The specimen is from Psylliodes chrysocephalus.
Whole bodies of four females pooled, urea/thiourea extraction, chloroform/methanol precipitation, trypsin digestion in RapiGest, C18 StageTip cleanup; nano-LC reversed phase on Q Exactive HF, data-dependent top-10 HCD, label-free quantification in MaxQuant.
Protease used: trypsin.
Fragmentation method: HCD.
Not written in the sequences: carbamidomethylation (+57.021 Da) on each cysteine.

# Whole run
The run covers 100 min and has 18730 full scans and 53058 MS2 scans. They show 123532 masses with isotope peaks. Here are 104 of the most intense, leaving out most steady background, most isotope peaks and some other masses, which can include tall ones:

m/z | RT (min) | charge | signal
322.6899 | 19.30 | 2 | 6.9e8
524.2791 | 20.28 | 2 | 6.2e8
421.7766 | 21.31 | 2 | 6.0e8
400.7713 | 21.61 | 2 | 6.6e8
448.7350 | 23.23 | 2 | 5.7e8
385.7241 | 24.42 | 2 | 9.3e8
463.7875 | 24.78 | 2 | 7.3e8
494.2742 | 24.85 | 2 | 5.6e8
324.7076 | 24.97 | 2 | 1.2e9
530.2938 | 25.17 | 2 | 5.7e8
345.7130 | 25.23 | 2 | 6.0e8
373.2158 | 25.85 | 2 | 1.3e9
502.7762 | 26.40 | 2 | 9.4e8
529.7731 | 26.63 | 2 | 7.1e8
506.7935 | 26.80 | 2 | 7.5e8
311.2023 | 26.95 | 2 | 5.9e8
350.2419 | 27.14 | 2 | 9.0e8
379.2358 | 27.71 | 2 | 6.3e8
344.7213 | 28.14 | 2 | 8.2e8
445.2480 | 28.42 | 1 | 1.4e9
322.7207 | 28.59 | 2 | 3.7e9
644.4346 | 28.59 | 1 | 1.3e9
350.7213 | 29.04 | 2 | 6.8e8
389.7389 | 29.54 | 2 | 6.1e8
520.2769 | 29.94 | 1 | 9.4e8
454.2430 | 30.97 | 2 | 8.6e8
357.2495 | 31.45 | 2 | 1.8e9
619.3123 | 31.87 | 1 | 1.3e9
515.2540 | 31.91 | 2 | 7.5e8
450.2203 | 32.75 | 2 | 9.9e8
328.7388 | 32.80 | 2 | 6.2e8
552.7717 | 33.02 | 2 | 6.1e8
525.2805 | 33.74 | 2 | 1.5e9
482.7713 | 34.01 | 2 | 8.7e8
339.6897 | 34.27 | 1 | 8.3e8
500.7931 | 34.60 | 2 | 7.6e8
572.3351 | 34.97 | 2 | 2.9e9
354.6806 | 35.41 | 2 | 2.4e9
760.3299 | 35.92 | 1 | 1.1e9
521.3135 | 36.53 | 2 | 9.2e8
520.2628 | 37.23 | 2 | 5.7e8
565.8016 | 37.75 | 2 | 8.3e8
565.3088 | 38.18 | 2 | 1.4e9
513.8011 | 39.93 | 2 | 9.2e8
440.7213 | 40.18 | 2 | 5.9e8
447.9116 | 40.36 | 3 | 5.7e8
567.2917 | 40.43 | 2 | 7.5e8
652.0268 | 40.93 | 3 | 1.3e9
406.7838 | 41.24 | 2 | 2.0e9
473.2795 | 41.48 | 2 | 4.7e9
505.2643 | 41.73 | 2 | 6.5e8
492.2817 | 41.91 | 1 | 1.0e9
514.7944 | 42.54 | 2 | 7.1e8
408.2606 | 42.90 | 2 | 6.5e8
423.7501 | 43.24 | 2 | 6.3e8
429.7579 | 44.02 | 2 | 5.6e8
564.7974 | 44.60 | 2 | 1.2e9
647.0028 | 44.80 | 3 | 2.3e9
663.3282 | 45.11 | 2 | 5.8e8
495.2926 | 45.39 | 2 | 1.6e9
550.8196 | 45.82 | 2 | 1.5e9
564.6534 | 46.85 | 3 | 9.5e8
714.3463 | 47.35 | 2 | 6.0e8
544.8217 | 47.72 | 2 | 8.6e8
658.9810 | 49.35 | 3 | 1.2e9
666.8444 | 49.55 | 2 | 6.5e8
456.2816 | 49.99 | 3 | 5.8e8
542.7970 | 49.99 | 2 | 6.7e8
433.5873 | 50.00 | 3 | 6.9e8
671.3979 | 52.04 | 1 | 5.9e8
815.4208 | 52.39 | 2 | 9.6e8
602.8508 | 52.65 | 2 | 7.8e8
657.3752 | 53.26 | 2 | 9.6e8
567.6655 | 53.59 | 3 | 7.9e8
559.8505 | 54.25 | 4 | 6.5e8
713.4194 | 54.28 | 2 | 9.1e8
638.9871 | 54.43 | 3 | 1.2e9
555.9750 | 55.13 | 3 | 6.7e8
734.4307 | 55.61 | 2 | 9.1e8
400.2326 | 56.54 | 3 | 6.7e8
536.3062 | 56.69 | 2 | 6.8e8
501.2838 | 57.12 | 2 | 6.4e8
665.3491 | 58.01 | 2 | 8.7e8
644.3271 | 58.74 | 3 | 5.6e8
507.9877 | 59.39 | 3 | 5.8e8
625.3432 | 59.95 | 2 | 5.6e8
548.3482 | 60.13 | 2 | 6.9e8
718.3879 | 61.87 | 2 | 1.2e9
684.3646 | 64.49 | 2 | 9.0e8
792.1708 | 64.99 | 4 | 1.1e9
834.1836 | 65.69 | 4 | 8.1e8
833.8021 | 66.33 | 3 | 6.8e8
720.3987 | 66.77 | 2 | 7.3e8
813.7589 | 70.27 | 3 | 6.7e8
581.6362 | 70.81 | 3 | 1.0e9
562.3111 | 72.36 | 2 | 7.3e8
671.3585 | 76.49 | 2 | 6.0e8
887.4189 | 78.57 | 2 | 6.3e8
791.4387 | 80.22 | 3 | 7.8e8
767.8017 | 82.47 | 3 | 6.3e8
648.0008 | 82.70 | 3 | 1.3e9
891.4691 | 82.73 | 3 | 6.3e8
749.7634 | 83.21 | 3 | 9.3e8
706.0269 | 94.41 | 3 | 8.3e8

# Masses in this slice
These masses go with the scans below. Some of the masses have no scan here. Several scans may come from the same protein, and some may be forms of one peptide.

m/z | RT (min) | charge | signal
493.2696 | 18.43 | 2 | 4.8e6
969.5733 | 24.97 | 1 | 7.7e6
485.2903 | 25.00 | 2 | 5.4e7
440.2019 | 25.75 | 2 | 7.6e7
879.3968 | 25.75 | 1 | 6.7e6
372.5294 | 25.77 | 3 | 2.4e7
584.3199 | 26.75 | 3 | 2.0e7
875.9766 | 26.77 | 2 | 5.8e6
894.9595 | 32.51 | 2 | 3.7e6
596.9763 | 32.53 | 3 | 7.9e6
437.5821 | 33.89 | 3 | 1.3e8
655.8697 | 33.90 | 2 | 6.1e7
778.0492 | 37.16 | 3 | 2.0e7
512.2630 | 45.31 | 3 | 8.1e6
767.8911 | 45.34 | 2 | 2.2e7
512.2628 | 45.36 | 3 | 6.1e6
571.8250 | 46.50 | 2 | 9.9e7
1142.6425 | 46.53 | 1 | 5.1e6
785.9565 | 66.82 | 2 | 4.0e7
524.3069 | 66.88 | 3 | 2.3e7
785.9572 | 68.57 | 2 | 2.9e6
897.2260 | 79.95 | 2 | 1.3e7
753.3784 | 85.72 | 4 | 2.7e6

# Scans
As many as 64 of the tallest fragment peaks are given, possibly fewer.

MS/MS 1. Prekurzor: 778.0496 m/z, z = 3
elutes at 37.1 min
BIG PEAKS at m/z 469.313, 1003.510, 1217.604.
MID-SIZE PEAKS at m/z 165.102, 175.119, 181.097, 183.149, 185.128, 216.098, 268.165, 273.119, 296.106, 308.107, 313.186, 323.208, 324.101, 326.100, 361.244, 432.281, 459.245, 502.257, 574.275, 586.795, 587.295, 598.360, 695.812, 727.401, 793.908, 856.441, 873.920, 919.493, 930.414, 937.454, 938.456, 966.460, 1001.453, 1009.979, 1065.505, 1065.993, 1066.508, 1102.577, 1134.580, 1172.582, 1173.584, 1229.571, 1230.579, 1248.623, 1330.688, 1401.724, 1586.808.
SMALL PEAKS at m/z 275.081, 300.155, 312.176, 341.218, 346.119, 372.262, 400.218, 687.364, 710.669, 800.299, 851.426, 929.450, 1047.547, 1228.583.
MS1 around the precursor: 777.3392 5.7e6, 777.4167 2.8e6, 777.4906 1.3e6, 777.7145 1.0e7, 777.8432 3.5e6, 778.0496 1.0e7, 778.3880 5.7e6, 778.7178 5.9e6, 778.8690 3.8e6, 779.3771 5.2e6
Peptide candidates:
1. ALQSGQCGGAAIDVFEEEPPKK with an M+1 precursor 0.99
Fragment annotation:
- b2, 185.128
- int QS, 216.098
- int QSG, 273.119
- int CGG, 275.081
- int AID, 300.155
- b3, 313.186
- int PPK, 323.208
- int GQC, 346.119
- y3, 372.262
- b4, 400.218
- y4, 469.313
- y8^2+, 502.257
- y5, 598.360
- y6, 727.401
- y15^2+, 793.908
- y7, 856.441
- y16^2+, 873.920
- b10, 930.414
- y18^2+, 966.460
- b11, 1001.453
- y8, 1003.510
- y19^2+, 1009.979
- y20-NH3^2+, 1065.505
- y9, 1102.577
- y10, 1217.604
- b13, 1229.571
- b13 isotope, 1230.579
- y11, 1330.688
- y12, 1401.724
- y15, 1586.808

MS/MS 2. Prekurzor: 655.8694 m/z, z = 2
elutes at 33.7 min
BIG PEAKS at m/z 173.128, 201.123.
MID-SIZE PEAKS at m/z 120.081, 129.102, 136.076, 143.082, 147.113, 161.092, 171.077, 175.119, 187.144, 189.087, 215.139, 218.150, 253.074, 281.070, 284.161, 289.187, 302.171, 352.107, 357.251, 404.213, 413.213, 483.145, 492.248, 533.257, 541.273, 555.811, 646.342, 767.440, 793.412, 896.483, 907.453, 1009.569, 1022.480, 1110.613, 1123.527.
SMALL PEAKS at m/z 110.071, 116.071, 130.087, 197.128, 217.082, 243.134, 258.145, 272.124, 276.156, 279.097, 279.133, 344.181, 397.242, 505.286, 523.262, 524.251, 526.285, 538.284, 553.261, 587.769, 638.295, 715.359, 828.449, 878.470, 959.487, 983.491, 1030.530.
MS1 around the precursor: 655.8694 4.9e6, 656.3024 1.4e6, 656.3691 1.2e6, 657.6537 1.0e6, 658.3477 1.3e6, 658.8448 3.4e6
Peptide candidates:
1. SITLELIQHEK 0.99
Fragment annotation:
- H immonium, 110.071
- y1-H2O, 129.102
- y1-NH3, 130.087
- y1, 147.113
- a2, 173.128
- int IT-CO, 187.144
- int IT-H2O, 197.128
- b2, 201.123
- int IT, 215.139
- int LE, 243.134
- y2-H2O, 258.145
- y2, 276.156
- b3-H2O, 284.161
- b3, 302.171
- int TLE, 344.181
- b4-H2O, 397.242
- y3, 413.213
- y8^2+, 505.286
- y4-H2O, 523.262
- y4-NH3, 524.251
- b5-H2O, 526.285
- y4, 541.273
- y9^2+, 555.811
- y6, 767.440
- y7-H2O, 878.470
- y7, 896.483
- y8, 1009.569
- y9, 1110.613
Further peaks fit a co-eluting peptide: TSTDNFLEDAAK [z=2] - b2 189.087, y2 218.150, y3 289.187, y4 404.213, y5 533.257, y6 646.342, y7 793.412, y8 907.453, y9 1022.480, y10 1123.527

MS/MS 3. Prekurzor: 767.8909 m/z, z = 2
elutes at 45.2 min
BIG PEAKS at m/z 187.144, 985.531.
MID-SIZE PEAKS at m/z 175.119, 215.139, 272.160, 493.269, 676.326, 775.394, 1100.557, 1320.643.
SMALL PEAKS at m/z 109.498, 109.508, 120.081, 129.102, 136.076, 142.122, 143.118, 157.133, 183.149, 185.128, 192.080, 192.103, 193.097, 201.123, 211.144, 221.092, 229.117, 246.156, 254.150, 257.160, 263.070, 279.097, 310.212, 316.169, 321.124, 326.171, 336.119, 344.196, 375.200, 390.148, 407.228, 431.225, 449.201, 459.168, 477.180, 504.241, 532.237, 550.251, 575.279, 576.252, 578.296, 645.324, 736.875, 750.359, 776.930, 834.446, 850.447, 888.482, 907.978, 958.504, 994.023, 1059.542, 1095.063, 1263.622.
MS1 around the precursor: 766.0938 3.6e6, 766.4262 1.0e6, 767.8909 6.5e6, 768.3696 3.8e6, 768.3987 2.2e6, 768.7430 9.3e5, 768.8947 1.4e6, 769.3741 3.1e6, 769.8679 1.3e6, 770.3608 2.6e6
Peptide candidates:
1. TIGYDPIVTAEEAR 0.99
Fragment annotation:
- Y immonium, 136.076
- y1, 175.119
- int PI-CO, 183.149
- a2, 187.144
- int GY-CO, 193.097
- int VT, 201.123
- int PI, 211.144
- b2, 215.139
- int GY, 221.092
- y2, 246.156
- b3-H2O, 254.150
- b3, 272.160
- int YD, 279.097
- int PIV, 310.212
- int DPI, 326.171
- int GYD, 336.119
- y3, 375.200
- int IGYD, 449.201
- y9^2+, 493.269
- y4, 504.241
- b5-H2O, 532.237
- b5, 550.251
- y5, 575.279
- y6, 676.326
- y7, 775.394
- y8, 888.482
- y9, 985.531
- y10, 1100.557
- y11, 1263.622
- y12, 1320.643

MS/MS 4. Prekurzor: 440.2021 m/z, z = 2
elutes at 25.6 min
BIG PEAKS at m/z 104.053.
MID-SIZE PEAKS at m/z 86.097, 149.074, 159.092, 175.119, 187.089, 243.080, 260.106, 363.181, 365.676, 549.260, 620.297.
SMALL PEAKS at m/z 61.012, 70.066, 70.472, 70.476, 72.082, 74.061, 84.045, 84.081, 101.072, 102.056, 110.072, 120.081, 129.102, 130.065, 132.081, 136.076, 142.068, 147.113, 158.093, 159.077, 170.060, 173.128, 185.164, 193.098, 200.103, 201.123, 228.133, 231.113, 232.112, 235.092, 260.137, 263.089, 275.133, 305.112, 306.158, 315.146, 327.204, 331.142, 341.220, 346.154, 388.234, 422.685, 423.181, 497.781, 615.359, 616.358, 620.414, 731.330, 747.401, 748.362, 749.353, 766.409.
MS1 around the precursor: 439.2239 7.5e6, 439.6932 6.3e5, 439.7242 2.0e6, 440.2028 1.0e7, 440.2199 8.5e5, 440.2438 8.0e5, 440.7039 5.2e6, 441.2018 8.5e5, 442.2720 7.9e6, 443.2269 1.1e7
Peptide candidates:
1. MQAWGMR 0.99
Fragment annotation:
- Q-NH3 immonium, 84.045
- Q immonium, 101.072
- M immonium, 104.053
- y1-NH3, 158.093
- W immonium, 159.092
- y1, 175.119
- int QA, 200.103
- a2, 232.112
- b2-NH3, 243.080
- b2, 260.106
- y4^2+, 275.133
- y2, 306.158
- int AWG, 315.146
- b3, 331.142
- y3-NH3, 346.154
- y3, 363.181
- y4, 549.260
- y5, 620.297
- y6-NH3, 731.330
- y6, 748.362

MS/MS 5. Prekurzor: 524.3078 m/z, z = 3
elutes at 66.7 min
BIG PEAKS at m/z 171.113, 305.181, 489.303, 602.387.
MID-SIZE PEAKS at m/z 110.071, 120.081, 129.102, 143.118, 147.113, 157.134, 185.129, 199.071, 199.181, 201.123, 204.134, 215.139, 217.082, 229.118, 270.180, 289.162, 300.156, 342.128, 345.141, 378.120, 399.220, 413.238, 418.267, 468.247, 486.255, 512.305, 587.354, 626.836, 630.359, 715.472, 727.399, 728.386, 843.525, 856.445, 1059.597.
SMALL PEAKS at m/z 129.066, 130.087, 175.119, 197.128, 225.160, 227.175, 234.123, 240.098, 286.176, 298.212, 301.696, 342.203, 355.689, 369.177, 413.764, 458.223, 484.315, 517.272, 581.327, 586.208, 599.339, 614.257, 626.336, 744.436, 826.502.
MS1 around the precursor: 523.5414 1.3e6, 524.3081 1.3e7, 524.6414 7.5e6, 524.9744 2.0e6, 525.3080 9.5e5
Peptide candidates:
1. VAVEISEQIIALTGK 0.99
Fragment annotation:
- y1-H2O, 129.102
- y1-NH3, 130.087
- a2, 143.118
- y1, 147.113
- int IA-CO, 157.134
- b2, 171.113
- int IA, 185.129
- int LT-H2O, 197.128
- int SE-H2O, 199.071
- int II-CO, 199.181
- y4-NH3^2+, 201.123
- y2, 204.134
- int LT, 215.139
- int SE, 217.082
- int II, 227.175
- int VE, 229.118
- b3, 270.180
- int ALT, 286.176
- int IIA, 298.212
- int AVE, 300.156
- y6^2+, 301.696
- y3, 305.181
- int VEI, 342.203
- int SEQ, 345.141
- b4, 399.220
- int AVEI, 413.238
- y4, 418.267
- int ISEQ, 458.223
- a5, 484.315
- y5, 489.303
- b5, 512.305
- b6-H2O, 581.327
- b6, 599.339
- y6, 602.387
- y7, 715.472
- b7, 728.386
- y8-NH3, 826.502
- y8, 843.525
- b8, 856.445
- y10, 1059.597

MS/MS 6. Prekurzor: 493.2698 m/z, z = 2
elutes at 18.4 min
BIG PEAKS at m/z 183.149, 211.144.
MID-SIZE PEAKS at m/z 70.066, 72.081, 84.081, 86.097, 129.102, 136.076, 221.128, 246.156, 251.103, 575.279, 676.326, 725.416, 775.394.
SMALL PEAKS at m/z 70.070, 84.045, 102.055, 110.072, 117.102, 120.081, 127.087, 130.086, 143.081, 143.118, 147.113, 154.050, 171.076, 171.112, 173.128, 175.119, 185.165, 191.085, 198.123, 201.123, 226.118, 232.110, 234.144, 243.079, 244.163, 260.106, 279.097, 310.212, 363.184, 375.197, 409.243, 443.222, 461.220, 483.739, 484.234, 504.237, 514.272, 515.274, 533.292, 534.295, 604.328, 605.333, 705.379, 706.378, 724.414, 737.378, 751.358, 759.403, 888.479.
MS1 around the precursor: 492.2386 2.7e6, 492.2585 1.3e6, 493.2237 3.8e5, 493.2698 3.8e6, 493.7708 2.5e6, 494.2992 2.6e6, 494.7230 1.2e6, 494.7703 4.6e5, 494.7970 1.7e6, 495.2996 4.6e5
Compared with scan 3, the neutral mass is about 549.24 Da lighter. Shared peaks include that scan's y1, y2, y3, y4, y5, y6, y7 and y8.
Peptide candidates:
1. PIVTAEEAR 0.99
Fragment annotation:
- P immonium, 70.066
- V immonium, 72.081
- E-H2O immonium, 84.045
- L/I immonium, 86.097
- E immonium, 102.055
- int VT-CO, 173.128
- y1, 175.119
- a2, 183.149
- int VT, 201.123
- b2, 211.144
- y2, 246.156
- b3, 310.212
- y3, 375.197
- y4, 504.237
- y5, 575.279
- y6, 676.326
- y7, 775.394
- y8, 888.479

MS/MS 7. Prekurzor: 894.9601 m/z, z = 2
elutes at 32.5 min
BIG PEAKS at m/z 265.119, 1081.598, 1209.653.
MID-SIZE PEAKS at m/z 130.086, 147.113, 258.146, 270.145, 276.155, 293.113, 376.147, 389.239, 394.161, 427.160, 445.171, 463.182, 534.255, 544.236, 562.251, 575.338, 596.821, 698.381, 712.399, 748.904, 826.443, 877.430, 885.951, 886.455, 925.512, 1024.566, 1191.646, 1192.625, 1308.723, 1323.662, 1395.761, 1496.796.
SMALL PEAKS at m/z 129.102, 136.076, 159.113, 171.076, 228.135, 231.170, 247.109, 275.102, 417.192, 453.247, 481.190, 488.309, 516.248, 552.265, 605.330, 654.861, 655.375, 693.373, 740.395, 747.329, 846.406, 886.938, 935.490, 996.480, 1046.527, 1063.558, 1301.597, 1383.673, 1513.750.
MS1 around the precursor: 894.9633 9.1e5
Peptide candidates:
1. EYTSVQGVVNHSVLEK 0.99
Fragment annotation:
- y1-H2O, 129.102
- y1-NH3, 130.086
- Y immonium, 136.076
- y1, 147.113
- int VQ, 228.135
- y2-H2O, 258.146
- a2, 265.119
- b2-H2O, 275.102
- y2, 276.155
- b2, 293.113
- b3-H2O, 376.147
- y3, 389.239
- b3, 394.161
- b4-H2O, 463.182
- b4, 481.190
- y4, 488.309
- b5-H2O, 562.251
- y5, 575.338
- y11-NH3^2+, 596.821
- y11^2+, 605.330
- y12^2+, 654.861
- y13^2+, 698.381
- y6, 712.399
- y14-NH3^2+, 740.395
- b7-H2O, 747.329
- y14^2+, 748.904
- y7, 826.443
- b8-H2O, 846.406
- prec-H2O^2+, 885.951
- prec-NH3^2+, 886.455
- y8, 925.512
- y9, 1024.566
- y10, 1081.598
- y11-H2O, 1191.646
- y11-NH3, 1192.625
- y11, 1209.653
- b12, 1301.597
- y12, 1308.723
- b13-NH3, 1383.673
- y13, 1395.761
- y14, 1496.796
- b14, 1513.750

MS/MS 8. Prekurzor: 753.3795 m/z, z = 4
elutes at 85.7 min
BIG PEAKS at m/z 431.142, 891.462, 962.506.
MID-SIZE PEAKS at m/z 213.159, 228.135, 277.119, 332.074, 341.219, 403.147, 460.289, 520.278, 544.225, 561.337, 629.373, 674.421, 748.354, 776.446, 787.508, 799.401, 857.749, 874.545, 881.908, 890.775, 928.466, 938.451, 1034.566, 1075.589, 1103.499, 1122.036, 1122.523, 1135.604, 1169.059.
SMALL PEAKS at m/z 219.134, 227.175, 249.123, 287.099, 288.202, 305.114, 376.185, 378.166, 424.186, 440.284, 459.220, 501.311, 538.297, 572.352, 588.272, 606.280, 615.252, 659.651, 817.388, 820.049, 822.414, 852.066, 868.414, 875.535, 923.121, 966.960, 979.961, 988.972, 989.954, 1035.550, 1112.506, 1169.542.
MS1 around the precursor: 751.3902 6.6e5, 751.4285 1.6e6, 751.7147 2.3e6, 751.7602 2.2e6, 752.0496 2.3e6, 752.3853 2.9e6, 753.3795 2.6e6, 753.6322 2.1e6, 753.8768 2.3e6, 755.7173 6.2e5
Peptide candidates:
1. NILVLNTPGGNAISACELTCSLITTLAR + a calcium ion in place of two protons (+37.947 Da) (site open) 0.40
2. another sequence or form 0.60
Fragment annotation:
- b2, 228.135
- b3, 341.219
- b4, 440.284
- y4, 460.289
- y5, 561.337
- y6, 674.421
- y7, 787.508
- y8, 874.545
- y9, 1034.566
- b11-H2O, 1075.589
- y21^2+, 1122.036

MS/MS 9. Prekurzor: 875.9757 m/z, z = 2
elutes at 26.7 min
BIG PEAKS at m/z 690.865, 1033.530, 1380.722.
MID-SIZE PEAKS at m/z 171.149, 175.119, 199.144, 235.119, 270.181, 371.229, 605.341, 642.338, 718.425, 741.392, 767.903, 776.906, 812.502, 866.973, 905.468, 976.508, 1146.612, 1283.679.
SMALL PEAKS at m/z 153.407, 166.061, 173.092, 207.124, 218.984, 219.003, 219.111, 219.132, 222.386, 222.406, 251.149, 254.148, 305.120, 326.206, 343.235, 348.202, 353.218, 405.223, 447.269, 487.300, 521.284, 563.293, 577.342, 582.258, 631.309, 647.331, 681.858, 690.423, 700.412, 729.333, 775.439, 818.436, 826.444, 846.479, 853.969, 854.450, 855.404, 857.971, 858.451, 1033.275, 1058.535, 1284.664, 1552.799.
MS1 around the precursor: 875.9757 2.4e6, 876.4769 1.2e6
Peptide candidates:
1. VVATPHLGASTTEAQIR 0.99
Fragment annotation:
- a2, 171.149
- int AT, 173.092
- y1, 175.119
- b2, 199.144
- int PH-CO, 207.124
- int PH, 235.119
- int HL, 251.149
- b3, 270.181
- a4, 343.235
- int PHL, 348.202
- b4-H2O, 353.218
- b4, 371.229
- int PHLG, 405.223
- y4, 487.300
- int PHLGAS, 563.293
- a6, 577.342
- b6, 605.341
- y12^2+, 642.338
- y13-H2O^2+, 681.858
- y13^2+, 690.865
- b7-H2O, 700.412
- b7, 718.425
- y14^2+, 741.392
- y15-H2O^2+, 767.903
- b8, 775.439
- y15^2+, 776.906
- y7, 818.436
- y16^2+, 826.444
- b9, 846.479
- prec-H2O^2+, 866.973
- y8, 905.468
- y9, 976.508
- y10, 1033.530
- y11, 1146.612
- y12, 1283.679
- y13, 1380.722
- y15, 1552.799

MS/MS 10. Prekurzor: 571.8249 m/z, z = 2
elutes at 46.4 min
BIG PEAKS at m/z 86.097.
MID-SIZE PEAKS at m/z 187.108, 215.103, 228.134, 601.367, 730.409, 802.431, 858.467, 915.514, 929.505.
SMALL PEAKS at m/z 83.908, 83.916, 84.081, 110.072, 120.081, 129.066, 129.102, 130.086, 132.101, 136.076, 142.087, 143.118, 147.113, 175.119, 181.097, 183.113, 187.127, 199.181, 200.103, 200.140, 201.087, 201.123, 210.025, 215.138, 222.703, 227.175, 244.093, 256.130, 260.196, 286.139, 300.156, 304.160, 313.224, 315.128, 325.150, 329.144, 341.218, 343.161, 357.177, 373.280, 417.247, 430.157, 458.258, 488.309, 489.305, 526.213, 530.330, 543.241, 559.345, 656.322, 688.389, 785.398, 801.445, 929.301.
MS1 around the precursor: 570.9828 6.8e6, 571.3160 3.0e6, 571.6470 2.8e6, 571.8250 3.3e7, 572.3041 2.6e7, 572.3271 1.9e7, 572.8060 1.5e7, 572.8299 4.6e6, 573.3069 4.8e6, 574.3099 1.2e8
Peptide candidates:
1. GGIINEADLLK 0.99
Fragment annotation:
- K-NH3 immonium, 84.081
- L/I immonium, 86.097
- y1-H2O, 129.102
- y1-NH3, 130.086
- y1, 147.113
- int II-CO, 199.181
- a3, 200.140
- int EA, 201.087
- int II, 227.175
- b3, 228.134
- int NE, 244.093
- y2, 260.196
- int ADL, 300.156
- a4, 313.224
- int NEA, 315.128
- b4, 341.218
- int INE, 357.177
- y3, 373.280
- int NEAD, 430.157
- y8^2+, 458.258
- y4, 488.309
- y5, 559.345
- y6, 688.389
- y7-NH3, 785.398
- y7, 802.431
- y8, 915.514

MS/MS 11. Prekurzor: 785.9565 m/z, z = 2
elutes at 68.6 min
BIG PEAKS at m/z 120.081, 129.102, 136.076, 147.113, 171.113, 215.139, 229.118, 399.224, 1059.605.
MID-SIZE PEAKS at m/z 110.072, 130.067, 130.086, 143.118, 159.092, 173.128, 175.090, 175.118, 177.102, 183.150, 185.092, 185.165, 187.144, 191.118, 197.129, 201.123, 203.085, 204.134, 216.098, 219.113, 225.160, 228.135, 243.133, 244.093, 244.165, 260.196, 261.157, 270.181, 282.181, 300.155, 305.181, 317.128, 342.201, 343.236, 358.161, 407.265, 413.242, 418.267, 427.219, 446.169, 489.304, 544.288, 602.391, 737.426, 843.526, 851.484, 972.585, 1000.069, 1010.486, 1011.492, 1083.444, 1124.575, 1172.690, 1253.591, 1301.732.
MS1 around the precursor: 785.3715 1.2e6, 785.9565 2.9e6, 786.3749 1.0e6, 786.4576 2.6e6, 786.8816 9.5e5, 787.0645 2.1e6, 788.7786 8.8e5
The same neutral mass as scan 5, at another charge, but 2 min later. The peaks in common include scan 5's y1, y2, y3, y4, y5, y6, y8 and y10.
Peptide candidates:
1. VAVEISEQIIALTGK 0.99
Fragment annotation:
- y1-H2O, 129.102
- y1-NH3, 130.086
- a2, 143.118
- y1, 147.113
- b2, 171.113
- y2, 204.134
- b3, 270.181
- int AVE, 300.155
- y3, 305.181
- int VEI, 342.201
- b4, 399.224
- int AVEI, 413.242
- y4, 418.267
- y5, 489.304
- y6, 602.391
- y8, 843.526
- y10, 1059.605
- y11, 1172.690
- y12, 1301.732

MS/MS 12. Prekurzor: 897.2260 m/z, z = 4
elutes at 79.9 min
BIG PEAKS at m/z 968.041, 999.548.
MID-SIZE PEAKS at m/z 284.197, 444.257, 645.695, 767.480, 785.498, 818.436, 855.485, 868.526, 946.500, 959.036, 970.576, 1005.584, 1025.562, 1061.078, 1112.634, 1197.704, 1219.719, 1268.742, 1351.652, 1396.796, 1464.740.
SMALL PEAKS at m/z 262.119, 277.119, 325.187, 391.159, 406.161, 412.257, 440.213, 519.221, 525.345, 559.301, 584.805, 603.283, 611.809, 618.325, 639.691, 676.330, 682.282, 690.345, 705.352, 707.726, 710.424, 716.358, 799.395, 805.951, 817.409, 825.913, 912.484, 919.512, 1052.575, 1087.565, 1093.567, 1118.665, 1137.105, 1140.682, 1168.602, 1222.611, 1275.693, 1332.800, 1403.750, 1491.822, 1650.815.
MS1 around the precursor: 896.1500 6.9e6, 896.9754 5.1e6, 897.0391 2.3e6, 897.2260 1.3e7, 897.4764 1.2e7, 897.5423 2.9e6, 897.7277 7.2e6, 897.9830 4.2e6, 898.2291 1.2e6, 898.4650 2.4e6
Peptide candidates:
1. KFNVESLQFEEIWPQVDYLTIHTPLIPATR with an M+1 precursor 0.99
Fragment annotation:
- int FN, 262.119
- int FE, 277.119
- int PQV, 325.187
- int FEE, 406.161
- int PQVD, 440.213
- y4, 444.257
- b10^2+, 611.809
- b5, 618.325
- y17^3+, 645.695
- b11^2+, 676.330
- b6, 705.352
- y18^3+, 707.726
- int PQVDYL, 716.358
- y7, 767.480
- y14^2+, 805.951
- b7, 818.436
- b13^2+, 825.913
- y15^2+, 855.485
- y8, 868.526
- y16^2+, 919.512
- b8, 946.500
- y17-H2O^2+, 959.036
- y17^2+, 968.041
- y9, 1005.584
- y18-NH3^2+, 1052.575
- y18^2+, 1061.078
- b9, 1093.567
- y10, 1118.665
- y11, 1219.719
- b10, 1222.611
- y12, 1332.800
- b11, 1351.652
- b12, 1464.740
- b13, 1650.815

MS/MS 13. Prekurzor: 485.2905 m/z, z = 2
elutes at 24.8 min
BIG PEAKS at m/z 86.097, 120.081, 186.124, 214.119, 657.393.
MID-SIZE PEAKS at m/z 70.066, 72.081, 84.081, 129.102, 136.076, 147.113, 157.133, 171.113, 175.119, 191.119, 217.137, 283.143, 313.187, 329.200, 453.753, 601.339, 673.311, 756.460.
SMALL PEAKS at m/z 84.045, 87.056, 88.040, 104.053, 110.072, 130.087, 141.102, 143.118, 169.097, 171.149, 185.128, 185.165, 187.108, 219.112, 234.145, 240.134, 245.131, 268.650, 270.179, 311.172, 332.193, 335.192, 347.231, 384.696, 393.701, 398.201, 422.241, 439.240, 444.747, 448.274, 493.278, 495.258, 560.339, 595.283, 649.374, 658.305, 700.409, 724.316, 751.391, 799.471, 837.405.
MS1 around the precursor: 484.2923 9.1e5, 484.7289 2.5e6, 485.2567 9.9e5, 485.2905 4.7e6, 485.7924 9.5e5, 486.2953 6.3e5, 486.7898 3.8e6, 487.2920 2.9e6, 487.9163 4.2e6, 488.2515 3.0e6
Peptide candidates:
1. NVVPAAASLK 0.99
Fragment annotation:
- P immonium, 70.066
- V immonium, 72.081
- K-NH3 immonium, 84.081
- L/I immonium, 86.097
- a1, 87.056
- y1-H2O, 129.102
- y1-NH3, 130.087
- int PA-CO, 141.102
- y1, 147.113
- int PA, 169.097
- a2, 186.124
- b2, 214.119
- int PAA, 240.134
- int PAAA, 311.172
- b3, 313.187
- y7^2+, 329.200
- y3, 347.231
- int PAAAS, 398.201
- y6, 560.339
- y7, 657.393
- y8, 756.460

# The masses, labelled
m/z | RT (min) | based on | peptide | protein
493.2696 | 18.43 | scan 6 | PIVTAEEAR | D-3-phosphoglycerate dehydrogenase (A0A9P0CTQ6)
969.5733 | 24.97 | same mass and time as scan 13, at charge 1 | NVVPAAASLK | D-3-phosphoglycerate dehydrogenase (A0A9P0CTQ6)
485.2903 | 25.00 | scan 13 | NVVPAAASLK | D-3-phosphoglycerate dehydrogenase (A0A9P0CTQ6)
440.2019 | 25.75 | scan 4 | MQAWGMR | D-3-phosphoglycerate dehydrogenase (A0A9P0CTQ6)
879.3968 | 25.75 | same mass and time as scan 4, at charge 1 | MQAWGMR | D-3-phosphoglycerate dehydrogenase (A0A9P0CTQ6)
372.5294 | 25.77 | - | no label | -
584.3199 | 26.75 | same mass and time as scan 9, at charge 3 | VVATPHLGASTTEAQIR | D-3-phosphoglycerate dehydrogenase (A0A9P0CTQ6)
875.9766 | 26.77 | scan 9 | VVATPHLGASTTEAQIR | D-3-phosphoglycerate dehydrogenase (A0A9P0CTQ6)
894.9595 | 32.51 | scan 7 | EYTSVQGVVNHSVLEK | D-3-phosphoglycerate dehydrogenase (A0A9P0CTQ6)
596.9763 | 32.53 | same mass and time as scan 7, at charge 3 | EYTSVQGVVNHSVLEK | D-3-phosphoglycerate dehydrogenase (A0A9P0CTQ6)
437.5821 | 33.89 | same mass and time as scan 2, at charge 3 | SITLELIQHEK | D-3-phosphoglycerate dehydrogenase (A0A9P0CTQ6)
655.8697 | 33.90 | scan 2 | SITLELIQHEK | D-3-phosphoglycerate dehydrogenase (A0A9P0CTQ6)
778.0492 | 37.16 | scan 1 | ALQSGQCGGAAIDVFEEEPPKK with an M+1 precursor | D-3-phosphoglycerate dehydrogenase (A0A9P0CTQ6)
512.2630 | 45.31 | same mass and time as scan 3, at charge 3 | TIGYDPIVTAEEAR | D-3-phosphoglycerate dehydrogenase (A0A9P0CTQ6)
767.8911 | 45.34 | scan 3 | TIGYDPIVTAEEAR | D-3-phosphoglycerate dehydrogenase (A0A9P0CTQ6)
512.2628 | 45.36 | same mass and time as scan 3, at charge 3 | TIGYDPIVTAEEAR | D-3-phosphoglycerate dehydrogenase (A0A9P0CTQ6)
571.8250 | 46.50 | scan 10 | GGIINEADLLK | D-3-phosphoglycerate dehydrogenase (A0A9P0CTQ6)
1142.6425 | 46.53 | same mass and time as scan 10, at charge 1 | GGIINEADLLK | D-3-phosphoglycerate dehydrogenase (A0A9P0CTQ6)
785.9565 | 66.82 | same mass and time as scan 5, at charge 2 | VAVEISEQIIALTGK | D-3-phosphoglycerate dehydrogenase (A0A9P0CTQ6)
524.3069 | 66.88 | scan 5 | VAVEISEQIIALTGK | D-3-phosphoglycerate dehydrogenase (A0A9P0CTQ6)
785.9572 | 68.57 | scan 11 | VAVEISEQIIALTGK | D-3-phosphoglycerate dehydrogenase (A0A9P0CTQ6)
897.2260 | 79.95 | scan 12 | KFNVESLQFEEIWPQVDYLTIHTPLIPATR with an M+1 precursor | D-3-phosphoglycerate dehydrogenase (A0A9P0CTQ6)
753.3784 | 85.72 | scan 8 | NILVLNTPGGNAISACELTCSLITTLAR, carrying a calcium ion in place of two protons (+37.947 Da) at an undetermined site (only a guess) | D-3-phosphoglycerate dehydrogenase (A0A9P0CTQ6), if the peptide is right

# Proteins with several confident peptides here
- Scans 1, 2, 3, 4, 5, 6, 7, 9, 10, 11, 12 and 13: 11 peptides of D-3-phosphoglycerate dehydrogenase (PSYICH_LOCUS5887, A0A9P0CTQ6). These scans cover residues 117-126, 161-211, 234-309 and 312-327 of its 330 residues. Scan 8 may belong here too.